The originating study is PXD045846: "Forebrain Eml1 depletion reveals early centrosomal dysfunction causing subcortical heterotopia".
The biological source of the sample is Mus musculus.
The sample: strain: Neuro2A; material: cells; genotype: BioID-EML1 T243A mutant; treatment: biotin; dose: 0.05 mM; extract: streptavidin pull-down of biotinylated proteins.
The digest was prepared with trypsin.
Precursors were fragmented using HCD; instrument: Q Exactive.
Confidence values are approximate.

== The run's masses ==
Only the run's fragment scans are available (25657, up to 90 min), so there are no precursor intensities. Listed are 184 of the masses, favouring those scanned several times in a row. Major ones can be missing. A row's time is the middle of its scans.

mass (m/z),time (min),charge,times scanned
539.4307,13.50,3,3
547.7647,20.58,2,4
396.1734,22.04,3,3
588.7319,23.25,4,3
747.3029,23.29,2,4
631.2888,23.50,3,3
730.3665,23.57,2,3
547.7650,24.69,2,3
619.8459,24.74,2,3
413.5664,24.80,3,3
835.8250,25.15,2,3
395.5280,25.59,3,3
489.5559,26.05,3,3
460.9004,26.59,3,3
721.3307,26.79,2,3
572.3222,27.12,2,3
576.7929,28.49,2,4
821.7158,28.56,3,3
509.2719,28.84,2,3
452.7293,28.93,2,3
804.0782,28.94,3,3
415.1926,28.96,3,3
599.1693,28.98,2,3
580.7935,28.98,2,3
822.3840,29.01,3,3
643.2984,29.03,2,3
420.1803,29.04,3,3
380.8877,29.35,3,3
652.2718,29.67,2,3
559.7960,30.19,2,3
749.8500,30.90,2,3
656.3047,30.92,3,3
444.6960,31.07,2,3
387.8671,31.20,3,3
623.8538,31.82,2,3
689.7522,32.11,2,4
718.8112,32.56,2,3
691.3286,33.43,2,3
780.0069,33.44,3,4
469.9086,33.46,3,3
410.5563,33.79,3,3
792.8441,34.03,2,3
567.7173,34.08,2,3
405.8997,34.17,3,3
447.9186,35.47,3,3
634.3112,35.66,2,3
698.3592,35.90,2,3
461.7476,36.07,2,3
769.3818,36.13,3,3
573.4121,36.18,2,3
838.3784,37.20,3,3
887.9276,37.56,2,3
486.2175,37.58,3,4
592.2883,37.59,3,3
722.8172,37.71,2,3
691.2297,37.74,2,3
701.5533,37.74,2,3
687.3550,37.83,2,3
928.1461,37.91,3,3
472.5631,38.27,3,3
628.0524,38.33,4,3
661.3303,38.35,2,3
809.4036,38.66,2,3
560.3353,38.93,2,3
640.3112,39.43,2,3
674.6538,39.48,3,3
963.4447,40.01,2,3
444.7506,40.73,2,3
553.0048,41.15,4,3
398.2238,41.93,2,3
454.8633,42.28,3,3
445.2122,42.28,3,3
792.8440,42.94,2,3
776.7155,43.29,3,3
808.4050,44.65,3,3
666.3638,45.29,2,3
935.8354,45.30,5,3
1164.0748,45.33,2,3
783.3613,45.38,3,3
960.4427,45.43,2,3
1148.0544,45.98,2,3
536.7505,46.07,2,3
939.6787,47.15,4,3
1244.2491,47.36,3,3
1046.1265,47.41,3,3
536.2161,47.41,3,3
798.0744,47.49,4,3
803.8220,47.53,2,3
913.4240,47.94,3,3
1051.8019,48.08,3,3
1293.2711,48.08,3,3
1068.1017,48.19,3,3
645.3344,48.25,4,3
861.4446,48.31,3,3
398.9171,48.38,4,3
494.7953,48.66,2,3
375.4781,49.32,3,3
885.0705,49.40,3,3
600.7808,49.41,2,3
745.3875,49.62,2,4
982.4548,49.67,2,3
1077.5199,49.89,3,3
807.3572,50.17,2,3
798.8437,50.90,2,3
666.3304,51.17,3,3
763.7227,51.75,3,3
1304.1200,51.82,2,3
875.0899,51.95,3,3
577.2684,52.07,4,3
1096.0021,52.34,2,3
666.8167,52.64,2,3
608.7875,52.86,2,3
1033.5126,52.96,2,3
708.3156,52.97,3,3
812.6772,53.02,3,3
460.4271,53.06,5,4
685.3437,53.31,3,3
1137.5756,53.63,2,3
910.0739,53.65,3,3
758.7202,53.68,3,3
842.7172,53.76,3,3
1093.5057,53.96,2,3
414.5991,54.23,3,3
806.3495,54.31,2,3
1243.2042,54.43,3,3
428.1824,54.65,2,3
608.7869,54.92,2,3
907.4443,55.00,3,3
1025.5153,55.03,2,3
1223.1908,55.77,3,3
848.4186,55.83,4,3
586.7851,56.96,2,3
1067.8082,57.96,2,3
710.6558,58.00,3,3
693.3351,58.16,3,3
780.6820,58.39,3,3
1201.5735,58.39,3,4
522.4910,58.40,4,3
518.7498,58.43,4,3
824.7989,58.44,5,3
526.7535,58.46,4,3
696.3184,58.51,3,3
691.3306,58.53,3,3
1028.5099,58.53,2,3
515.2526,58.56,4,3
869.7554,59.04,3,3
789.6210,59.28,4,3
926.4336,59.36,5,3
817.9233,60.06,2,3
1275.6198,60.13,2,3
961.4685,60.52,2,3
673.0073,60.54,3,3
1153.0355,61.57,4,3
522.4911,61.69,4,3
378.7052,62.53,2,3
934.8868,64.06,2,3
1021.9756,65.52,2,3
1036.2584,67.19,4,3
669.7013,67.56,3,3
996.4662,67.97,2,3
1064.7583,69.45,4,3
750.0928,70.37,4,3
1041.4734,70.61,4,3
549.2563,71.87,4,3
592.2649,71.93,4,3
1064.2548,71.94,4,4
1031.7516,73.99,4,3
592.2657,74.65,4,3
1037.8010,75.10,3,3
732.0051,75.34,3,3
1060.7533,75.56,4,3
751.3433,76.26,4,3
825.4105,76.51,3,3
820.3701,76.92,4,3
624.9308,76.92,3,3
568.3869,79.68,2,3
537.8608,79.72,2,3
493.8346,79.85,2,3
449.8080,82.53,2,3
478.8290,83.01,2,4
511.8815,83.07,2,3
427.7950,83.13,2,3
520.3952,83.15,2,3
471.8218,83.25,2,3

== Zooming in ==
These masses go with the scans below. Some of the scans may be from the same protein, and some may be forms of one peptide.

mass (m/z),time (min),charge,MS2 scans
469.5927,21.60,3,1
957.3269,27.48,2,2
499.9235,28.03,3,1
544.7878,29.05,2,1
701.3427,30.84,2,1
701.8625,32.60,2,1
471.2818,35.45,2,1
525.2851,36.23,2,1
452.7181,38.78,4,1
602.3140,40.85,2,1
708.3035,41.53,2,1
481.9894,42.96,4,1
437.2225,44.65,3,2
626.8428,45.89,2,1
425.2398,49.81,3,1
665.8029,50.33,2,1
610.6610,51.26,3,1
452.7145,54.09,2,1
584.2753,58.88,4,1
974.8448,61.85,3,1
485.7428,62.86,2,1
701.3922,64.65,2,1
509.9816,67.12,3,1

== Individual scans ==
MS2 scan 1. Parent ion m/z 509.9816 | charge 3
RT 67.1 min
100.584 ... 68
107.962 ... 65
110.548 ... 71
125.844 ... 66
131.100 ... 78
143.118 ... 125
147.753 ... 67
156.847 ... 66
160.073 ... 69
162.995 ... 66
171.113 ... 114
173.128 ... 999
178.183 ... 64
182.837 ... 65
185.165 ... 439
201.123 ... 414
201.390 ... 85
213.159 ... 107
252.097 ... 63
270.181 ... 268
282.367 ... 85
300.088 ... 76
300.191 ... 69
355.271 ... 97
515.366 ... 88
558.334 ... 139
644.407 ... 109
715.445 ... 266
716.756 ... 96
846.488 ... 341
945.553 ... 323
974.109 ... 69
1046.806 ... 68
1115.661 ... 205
Peak identities: y4 = 515.366; y5 = 644.407; y6 = 715.445; y7 = 846.488; y8 = 945.553; y10 = 1115.661; y10++ = 558.334; b2 = 201.123; b3 = 300.191; a2 = 173.128; internal-IG-CO = 143.118; internal-IG = 171.113; internal-LV-CO = 185.165; internal-LV = 213.159; internal-VIG = 270.181
Peptide call: SLVIGIVMAEVLRK (99%)

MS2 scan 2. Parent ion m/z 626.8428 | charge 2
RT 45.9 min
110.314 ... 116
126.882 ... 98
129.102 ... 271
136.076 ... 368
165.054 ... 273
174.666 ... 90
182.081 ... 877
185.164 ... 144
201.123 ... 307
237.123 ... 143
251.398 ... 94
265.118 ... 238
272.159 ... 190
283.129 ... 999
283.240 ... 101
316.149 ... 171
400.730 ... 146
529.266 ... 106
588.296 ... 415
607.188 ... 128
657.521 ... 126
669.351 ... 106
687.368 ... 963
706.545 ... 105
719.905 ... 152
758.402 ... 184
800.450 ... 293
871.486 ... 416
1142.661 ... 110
Peak identities: y1 = 182.081; y2 = 283.129; b6 = 588.296; b7 = 687.368; b8 = 800.450; b8++ = 400.730; b9 = 871.486; y2-H2O = 265.118; b7-H2O = 669.351; internal-VT = 201.123; internal-AVT = 272.159; internal-SDI = 316.149; Imm-Y = 136.076
Peptide call: SGKSDIVIAVTY (99%)

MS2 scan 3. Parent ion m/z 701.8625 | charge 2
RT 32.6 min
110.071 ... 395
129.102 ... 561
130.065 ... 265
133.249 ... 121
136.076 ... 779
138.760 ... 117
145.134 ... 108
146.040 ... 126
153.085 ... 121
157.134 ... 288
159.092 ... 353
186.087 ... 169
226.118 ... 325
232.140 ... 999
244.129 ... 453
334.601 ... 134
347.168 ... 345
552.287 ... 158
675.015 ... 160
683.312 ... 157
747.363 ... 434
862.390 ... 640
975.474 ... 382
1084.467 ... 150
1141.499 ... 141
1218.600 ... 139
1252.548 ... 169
Peak identities: no assignments
Peptide call: no confident match

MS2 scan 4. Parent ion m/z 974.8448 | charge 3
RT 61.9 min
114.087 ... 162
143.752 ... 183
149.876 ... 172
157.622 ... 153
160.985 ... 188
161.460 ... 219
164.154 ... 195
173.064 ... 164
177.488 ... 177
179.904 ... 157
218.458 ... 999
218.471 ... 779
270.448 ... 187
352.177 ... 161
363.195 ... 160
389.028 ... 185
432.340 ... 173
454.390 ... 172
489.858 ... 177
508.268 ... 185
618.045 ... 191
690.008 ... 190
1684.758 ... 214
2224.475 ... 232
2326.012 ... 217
Peak identities: no assignments
Peptide call: not identified

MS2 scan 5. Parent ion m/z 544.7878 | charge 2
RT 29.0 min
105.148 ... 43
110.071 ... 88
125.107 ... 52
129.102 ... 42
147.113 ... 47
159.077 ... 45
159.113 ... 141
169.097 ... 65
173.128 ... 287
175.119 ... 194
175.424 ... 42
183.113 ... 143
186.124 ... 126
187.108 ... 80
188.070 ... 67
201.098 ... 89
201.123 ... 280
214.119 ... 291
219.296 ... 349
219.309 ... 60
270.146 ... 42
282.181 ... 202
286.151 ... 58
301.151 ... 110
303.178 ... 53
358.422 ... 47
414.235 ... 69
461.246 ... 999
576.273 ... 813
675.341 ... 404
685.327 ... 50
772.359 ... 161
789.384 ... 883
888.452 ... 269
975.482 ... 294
Peak identities: y1 = 175.119; y2 = 303.178; y4 = 461.246; y5 = 576.273; y6 = 675.341; y7 = 789.384; y8 = 888.452; y9 = 975.482; b2 = 201.123; b4 = 414.235; y2-NH3 = 286.151; y7-NH3 = 772.359; b2-H2O = 183.113; b3-H2O = 282.181; a2 = 173.128; internal-GT = 159.077; internal-SV-CO = 159.113; internal-SV-H2O = 169.097; internal-VN-CO = 186.124; internal-SV = 187.108; internal-VN = 214.119; internal-SVN = 301.151
Peptide call: LSVNVDGTQR (99%)

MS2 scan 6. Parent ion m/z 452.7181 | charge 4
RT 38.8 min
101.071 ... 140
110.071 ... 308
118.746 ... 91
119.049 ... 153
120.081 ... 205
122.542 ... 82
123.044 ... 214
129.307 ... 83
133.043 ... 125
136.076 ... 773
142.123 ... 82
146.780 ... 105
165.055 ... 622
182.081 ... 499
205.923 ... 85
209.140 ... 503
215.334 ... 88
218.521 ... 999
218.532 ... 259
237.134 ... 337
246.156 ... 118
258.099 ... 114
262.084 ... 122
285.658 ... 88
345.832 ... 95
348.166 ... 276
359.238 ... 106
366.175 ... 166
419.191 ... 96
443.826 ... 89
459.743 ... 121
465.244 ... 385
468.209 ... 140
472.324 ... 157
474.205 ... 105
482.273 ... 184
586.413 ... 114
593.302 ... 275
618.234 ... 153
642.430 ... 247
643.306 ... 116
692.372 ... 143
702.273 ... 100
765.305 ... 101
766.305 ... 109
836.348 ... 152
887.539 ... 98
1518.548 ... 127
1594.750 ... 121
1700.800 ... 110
Peak identities: y1 = 182.081; b2 = 237.134; b3 = 366.175; b4 = 465.244; b5 = 593.302; b6 = 692.372; b11++ = 643.306; b3-H2O = 348.166; a2 = 209.140; internal-VFGD = 419.191; Imm-Q = 101.071; Imm-H = 110.071; Imm-F = 120.081; Imm-Y = 136.076
Peptide call: HVEVQVFGDHHGNAVY (90%)

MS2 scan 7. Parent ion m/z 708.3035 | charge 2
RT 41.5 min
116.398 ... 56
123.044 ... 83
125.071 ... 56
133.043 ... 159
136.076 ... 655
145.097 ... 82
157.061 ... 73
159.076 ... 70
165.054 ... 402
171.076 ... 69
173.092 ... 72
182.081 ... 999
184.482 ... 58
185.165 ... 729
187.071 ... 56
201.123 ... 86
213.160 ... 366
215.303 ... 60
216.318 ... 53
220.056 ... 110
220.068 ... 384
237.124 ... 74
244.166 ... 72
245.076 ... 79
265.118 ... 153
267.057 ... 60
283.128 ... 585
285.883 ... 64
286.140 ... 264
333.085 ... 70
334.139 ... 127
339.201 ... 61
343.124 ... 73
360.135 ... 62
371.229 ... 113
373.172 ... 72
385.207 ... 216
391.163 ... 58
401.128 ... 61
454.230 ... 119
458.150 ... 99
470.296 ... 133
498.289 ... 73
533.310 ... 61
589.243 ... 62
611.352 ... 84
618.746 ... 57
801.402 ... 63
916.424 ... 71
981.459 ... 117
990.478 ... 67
Peak identities: y1 = 182.081; y2 = 283.128; b2 = 213.160; b4 = 385.207; b5 = 498.289; b8 = 801.402; b9 = 916.424; y2-H2O = 265.118; a2 = 185.165; a5 = 470.296; internal-LS = 201.123; internal-ED = 245.076; internal-LGD = 286.140; internal-DGC[Carbamidomethyl] = 333.085; internal-GDLS = 373.172; Imm-C(cam) = 133.043; Imm-Y = 136.076
Peptide call: VLGDLSSEDGC[Carbamidomethyl]TY (99%)

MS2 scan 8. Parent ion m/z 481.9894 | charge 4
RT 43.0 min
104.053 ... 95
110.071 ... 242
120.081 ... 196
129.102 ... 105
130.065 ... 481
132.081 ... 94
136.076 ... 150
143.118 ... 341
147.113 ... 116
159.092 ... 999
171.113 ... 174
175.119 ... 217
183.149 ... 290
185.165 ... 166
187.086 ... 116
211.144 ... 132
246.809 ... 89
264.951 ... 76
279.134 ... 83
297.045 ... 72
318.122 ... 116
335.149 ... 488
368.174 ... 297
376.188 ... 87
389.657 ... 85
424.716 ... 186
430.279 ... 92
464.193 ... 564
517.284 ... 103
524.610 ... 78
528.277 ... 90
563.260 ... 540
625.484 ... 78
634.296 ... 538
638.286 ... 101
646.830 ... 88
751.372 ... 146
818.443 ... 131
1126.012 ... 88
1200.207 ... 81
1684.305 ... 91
Peak identities: y1 = 175.119; y2 = 335.149; y3 = 464.193; y4 = 563.260; y5 = 634.296; b5 = 638.286; b6 = 751.372; b6++ = 376.188; b7++ = 424.716; y2-NH3 = 318.122; internal-AV-CO = 143.118; internal-AV = 171.113; internal-IP-CO = 183.149; internal-IP = 211.144; Imm-H = 110.071; Imm-W = 159.092
Peptide call: HKQEDIPISGWAVEC[Carbamidomethyl]R (99%)

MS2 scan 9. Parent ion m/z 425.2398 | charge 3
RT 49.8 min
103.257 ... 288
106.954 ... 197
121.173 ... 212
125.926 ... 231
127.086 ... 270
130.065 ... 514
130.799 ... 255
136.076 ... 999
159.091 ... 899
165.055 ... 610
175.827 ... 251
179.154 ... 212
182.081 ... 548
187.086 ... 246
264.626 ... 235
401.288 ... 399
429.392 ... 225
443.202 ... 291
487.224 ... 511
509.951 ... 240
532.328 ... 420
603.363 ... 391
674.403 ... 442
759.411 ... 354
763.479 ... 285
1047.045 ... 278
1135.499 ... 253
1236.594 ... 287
Peak identities: y3 = 401.288; y4 = 532.328; y5 = 603.363; y6 = 674.403; b4 = 487.224
Peptide call: DRNTLAAMLIR (99%)

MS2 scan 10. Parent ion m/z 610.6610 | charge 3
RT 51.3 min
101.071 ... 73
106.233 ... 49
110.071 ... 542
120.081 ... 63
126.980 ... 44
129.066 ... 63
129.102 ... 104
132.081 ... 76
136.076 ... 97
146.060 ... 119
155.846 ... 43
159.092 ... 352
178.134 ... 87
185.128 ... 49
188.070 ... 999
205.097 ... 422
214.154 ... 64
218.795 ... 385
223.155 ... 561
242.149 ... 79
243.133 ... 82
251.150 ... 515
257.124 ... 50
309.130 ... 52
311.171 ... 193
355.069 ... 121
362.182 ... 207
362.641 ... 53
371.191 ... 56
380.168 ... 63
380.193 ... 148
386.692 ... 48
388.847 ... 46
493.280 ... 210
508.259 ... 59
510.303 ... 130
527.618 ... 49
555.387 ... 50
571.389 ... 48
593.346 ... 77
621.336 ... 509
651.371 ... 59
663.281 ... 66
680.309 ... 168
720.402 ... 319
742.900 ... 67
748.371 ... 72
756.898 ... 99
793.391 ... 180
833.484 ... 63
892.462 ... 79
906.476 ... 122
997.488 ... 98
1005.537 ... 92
Peak identities: y1 = 205.097; y9 = 997.488; b2 = 251.150; b3 = 380.193; b4 = 493.280; b5 = 621.336; b5++ = 311.171; b6 = 720.402; b7 = 833.484; b9 = 1005.537; b14++ = 756.898; y6-NH3 = 680.309; b3-H2O = 362.182; a2 = 223.155; internal-AL = 185.128; internal-IQ-CO = 214.154; internal-IQ = 242.149; internal-IE = 243.133; internal-HGN = 309.130; internal-EIQ = 371.191; internal-HGNA = 380.168; Imm-Q = 101.071; Imm-H = 110.071; Imm-W = 159.092
Peptide call: HIEIQVLGDKHGNALW (99%)

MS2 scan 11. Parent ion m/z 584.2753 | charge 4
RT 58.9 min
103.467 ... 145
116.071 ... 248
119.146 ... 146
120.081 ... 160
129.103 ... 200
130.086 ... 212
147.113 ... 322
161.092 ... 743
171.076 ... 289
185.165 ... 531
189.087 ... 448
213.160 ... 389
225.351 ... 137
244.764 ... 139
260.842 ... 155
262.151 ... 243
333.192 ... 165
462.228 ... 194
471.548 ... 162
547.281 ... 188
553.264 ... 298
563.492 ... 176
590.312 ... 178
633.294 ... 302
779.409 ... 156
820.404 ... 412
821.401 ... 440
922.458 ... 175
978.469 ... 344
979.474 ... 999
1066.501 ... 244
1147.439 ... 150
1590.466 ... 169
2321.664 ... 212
Peak identities: no assignments
Peptide call: unidentified

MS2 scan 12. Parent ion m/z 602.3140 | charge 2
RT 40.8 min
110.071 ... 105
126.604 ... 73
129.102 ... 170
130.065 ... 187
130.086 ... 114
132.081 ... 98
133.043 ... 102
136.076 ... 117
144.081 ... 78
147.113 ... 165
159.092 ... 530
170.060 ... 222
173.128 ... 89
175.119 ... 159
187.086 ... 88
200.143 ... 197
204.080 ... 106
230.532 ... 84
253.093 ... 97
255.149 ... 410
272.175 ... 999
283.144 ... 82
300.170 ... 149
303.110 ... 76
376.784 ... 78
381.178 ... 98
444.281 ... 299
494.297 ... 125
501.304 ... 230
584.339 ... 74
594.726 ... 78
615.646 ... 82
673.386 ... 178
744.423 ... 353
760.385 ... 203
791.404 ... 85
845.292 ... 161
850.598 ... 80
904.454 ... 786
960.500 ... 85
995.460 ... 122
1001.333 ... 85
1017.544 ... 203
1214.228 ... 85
Peak identities: y1 = 147.113; y4 = 444.281; y5 = 501.304; y7 = 673.386; y8 = 744.423; y9 = 904.454; y10 = 1017.544; b2 = 300.170; y1-H2O = 129.102; y1-NH3 = 130.086; y6-H2O = 584.339; a2 = 272.175; internal-C[Carbamidomethyl]AA = 303.110; Imm-C(cam) = 133.043; Imm-W = 159.092
Peptide call: WLC[Carbamidomethyl]AATGPSIK (99%)

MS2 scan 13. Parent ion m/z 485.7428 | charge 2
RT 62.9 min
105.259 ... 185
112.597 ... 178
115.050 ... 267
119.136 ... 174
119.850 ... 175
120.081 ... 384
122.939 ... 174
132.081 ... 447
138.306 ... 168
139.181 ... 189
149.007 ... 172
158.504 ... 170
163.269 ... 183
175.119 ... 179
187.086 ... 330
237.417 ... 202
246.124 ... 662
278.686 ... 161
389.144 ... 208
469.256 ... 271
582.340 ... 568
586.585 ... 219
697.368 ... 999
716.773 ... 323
Peak identities: y1 = 175.119; y3 = 469.256; y4 = 582.340; y5 = 697.368; b3 = 389.144; a2 = 246.124; Imm-F = 120.081
Peptide call: SWDIFFR (70%)

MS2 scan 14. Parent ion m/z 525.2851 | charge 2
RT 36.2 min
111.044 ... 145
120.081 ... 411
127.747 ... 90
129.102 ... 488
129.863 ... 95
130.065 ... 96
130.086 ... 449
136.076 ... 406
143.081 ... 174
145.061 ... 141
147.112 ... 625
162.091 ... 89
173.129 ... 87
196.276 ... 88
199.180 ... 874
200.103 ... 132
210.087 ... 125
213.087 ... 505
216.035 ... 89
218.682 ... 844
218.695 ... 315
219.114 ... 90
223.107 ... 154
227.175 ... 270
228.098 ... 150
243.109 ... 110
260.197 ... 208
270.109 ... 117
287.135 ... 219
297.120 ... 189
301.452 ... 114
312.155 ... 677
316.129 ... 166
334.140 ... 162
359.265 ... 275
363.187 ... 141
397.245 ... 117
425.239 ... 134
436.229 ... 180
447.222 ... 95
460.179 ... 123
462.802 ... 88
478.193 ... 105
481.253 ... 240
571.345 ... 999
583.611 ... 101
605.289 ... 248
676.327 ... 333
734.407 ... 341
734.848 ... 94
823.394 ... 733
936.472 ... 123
Peak identities: y1 = 147.112; y3 = 363.187; y5 = 605.289; y6 = 676.327; y7 = 823.394; y8 = 936.472; b2 = 227.175; y1-H2O = 129.102; y1-NH3 = 130.086; a2 = 199.180; Imm-F = 120.081
Peptide call: LLFANQSEK (99%)

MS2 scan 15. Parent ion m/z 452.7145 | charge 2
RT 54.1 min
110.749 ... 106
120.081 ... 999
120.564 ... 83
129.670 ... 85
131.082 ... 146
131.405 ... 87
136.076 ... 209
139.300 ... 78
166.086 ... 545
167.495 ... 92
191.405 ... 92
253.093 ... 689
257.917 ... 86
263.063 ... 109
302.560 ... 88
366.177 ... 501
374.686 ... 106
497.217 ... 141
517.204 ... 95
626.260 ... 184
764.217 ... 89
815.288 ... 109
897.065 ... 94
Peak identities: y1 = 166.086; b2 = 253.093; b3 = 366.177; b4 = 497.217; b5 = 626.260; Imm-F = 120.081
Peptide call: DHIMEIF (99%)

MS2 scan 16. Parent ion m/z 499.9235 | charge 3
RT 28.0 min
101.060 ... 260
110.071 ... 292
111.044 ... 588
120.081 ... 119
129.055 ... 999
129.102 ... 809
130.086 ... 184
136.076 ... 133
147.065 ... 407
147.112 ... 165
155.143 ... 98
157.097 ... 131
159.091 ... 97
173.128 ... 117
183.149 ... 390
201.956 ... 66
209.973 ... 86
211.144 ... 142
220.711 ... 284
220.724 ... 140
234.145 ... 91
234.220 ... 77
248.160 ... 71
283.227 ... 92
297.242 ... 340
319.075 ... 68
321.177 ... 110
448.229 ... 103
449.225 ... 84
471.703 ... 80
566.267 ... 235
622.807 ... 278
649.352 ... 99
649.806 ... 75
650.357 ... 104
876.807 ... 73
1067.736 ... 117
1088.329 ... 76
Peak identities: y1 = 147.112; y2 = 234.145; y3 = 321.177; y7 = 649.352; y11++ = 566.267; y12++ = 622.807; b2 = 157.097; y1-NH3 = 130.086; y9-H2O++ = 449.225; a2 = 129.102; Imm-H = 110.071
Peptide call: GVPLTDEHGSAISSK (99%)

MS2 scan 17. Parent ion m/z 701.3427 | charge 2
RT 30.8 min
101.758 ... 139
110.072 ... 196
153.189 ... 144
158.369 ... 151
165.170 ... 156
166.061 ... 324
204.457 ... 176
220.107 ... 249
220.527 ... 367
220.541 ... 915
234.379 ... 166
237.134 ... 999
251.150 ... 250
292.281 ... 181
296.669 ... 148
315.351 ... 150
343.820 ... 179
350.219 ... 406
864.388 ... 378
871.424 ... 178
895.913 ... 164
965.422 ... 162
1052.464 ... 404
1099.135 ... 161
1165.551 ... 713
Peak identities: y8 = 864.388; y10 = 1052.464; y11 = 1165.551; b2 = 237.134; b3 = 350.219; internal-HL = 251.150; Imm-H = 110.072
Peptide call: VHLSTPSADMSTR (90%)

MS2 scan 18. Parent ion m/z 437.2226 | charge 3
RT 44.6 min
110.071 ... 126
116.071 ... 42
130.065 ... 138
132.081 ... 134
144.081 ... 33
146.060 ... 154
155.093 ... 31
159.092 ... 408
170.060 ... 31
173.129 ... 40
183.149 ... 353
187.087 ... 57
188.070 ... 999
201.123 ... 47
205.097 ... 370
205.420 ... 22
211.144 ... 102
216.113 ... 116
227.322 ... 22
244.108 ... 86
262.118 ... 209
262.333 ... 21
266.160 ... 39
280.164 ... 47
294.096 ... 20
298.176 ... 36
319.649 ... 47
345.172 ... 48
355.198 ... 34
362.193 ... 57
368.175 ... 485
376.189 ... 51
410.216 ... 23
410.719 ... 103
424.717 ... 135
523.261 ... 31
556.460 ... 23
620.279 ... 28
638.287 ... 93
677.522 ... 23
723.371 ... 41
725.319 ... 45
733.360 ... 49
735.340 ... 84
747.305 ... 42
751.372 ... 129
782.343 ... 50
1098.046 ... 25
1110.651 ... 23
Relative to scan 8, this peptide measures about 615.28 Da lighter. Shared peaks include scan 8's b5, b6, b6++ and b7++.
Peak identities: y1 = 205.097; y2 = 262.118; b2 = 266.160; b4 = 523.261; b5 = 638.287; b5++ = 319.649; b6 = 751.372; b6++ = 376.189; b7++ = 424.717; y1-H2O = 187.087; y2-H2O = 244.108; b5-H2O = 620.279; b6-H2O = 733.360; internal-PIS-H2O = 280.164; internal-PIS = 298.176; internal-PISG = 355.198; Imm-H = 110.071; Imm-W = 159.092
Peptide call: HKQEDIPISGW (99%)

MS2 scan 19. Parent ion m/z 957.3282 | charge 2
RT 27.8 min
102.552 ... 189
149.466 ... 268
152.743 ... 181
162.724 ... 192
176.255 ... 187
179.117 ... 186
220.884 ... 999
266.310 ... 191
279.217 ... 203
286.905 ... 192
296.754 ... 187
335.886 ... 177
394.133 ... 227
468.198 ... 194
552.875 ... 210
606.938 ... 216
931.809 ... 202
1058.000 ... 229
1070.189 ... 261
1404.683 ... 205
Peak identities: no assignments
Peptide call: no peptide assigned

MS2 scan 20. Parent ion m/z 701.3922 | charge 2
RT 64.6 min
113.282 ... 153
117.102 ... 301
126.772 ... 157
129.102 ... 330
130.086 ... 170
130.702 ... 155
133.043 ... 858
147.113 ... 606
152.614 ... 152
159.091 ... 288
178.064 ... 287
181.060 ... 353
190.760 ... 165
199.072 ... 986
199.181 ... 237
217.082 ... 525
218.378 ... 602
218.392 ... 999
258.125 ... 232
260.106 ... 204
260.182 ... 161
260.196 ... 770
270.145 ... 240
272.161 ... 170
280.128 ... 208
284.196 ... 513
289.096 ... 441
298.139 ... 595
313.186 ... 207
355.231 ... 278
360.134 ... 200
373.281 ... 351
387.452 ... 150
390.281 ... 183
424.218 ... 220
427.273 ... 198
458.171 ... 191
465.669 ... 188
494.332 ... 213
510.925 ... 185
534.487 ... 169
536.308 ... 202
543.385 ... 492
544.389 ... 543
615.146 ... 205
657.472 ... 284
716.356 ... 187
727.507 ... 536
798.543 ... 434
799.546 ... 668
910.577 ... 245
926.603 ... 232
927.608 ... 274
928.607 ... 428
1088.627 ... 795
Peak identities: y1 = 147.113; y2 = 260.196; y3 = 373.281; y5 = 543.385; y7 = 727.507; y8 = 798.543; y9 = 926.603; b2 = 217.082; y1-H2O = 129.102; y1-NH3 = 130.086; b2-H2O = 199.072; b3-H2O = 298.139; b4-H2O = 458.171; internal-LGL = 284.196; internal-AALG = 313.186; internal-ALGL = 355.231; internal-C[Carbamidomethyl]QA = 360.134; Imm-C(cam) = 133.043
Peptide call: ESVC[Carbamidomethyl]QAALGLILK (99%)

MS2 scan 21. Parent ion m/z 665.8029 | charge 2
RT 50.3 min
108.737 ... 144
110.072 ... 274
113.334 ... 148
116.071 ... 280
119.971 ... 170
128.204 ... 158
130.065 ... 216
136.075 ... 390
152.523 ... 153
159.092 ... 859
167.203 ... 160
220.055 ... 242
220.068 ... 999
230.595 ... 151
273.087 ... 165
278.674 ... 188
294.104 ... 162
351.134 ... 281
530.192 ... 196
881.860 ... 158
Peak identities: no assignments
Peptide call: no peptide assigned

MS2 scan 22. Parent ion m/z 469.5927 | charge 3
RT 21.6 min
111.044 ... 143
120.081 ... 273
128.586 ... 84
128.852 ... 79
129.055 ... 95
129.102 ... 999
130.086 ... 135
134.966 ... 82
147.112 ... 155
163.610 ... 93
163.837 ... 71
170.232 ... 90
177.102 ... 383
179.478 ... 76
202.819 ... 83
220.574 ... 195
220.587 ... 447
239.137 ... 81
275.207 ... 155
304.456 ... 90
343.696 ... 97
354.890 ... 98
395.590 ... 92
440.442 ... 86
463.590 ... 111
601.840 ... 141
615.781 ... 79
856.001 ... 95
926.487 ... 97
Peak identities: no assignments
Peptide call: unknown

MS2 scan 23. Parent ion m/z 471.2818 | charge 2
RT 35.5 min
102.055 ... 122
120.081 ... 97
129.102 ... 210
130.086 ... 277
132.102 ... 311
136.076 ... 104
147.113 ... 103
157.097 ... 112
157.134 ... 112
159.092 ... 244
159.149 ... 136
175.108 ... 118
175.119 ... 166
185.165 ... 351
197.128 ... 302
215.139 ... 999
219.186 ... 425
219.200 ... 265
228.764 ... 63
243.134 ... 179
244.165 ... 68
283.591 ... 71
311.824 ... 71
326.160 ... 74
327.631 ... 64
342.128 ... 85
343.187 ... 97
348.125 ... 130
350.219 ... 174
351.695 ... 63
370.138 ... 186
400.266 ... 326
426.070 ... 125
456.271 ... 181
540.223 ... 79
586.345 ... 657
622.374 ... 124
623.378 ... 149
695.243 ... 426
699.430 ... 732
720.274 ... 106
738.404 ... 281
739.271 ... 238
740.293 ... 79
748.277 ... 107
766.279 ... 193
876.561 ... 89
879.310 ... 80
Peak identities: y1 = 147.113; y2 = 244.165; y3 = 400.266; y4 = 586.345; y5 = 699.430; y5++ = 350.219; b2 = 243.134; y1-H2O = 129.102; y1-NH3 = 130.086; a1 = 102.055; a2 = 215.139; internal-LWR = 456.271; Imm-W = 159.092
Peptide call: EILWRPK (85%)

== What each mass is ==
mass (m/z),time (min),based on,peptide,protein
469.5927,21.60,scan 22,unknown,-
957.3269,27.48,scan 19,unknown,-
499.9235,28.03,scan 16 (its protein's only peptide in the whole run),GVPLTDEHGSAISSK,Aspm (rests on one peptide)
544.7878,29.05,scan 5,LSVNVDGTQR,Pcca
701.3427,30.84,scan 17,VHLSTPSADMSTR,Mccc1
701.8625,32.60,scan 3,unknown,-
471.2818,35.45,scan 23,EILWRPK,Asns
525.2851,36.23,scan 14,LLFANQSEK,Cyb5r3
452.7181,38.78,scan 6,HVEVQVFGDHHGNAVY,Mccc1
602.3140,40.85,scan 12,WLC[Carbamidomethyl]AATGPSIK,Rack1
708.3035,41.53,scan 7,VLGDLSSEDGC[Carbamidomethyl]TY,Mccc1
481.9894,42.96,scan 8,HKQEDIPISGWAVEC[Carbamidomethyl]R,Pcca
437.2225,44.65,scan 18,HKQEDIPISGW,Pcca
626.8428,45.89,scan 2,SGKSDIVIAVTY,Mccc1
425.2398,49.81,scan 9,DRNTLAAMLIR,"birA of Escherichia coli, a contaminant"
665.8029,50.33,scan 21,unknown,-
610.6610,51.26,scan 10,HIEIQVLGDKHGNALW,Pcca
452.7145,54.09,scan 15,DHIMEIF,Rnps1
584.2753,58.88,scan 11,unknown,-
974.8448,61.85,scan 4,unknown,-
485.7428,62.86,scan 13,SWDIFFR (uncertain),"Ogdh, if the peptide is right"
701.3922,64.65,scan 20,ESVC[Carbamidomethyl]QAALGLILK,Mccc1
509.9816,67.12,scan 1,SLVIGIVMAEVLRK,"birA of Escherichia coli, a contaminant"

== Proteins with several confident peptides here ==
- Scans 1 and 9: 2 peptides of Bifunctional ligase/repressor BirA (birA, P06709, Escherichia coli), a common contaminant. These scans cover residues 150-163 and 234-244 of its 321 residues.
- Scans 2, 6, 7, 17 and 20: 5 peptides of Methylcrotonoyl-CoA carboxylase subunit alpha, mitochondrial (Mccc1, Q99MR8). These scans cover residues 251-266, 399-411, 502-514, 553-564 and 581-593 of its 717 residues.
- Scans 5, 8, 10 and 18: 4 peptides of Propionyl-CoA carboxylase alpha chain, mitochondrial (Pcca, Q91ZA3). These scans cover residues 265-280, 380-395 and 599-608 of its 724 residues.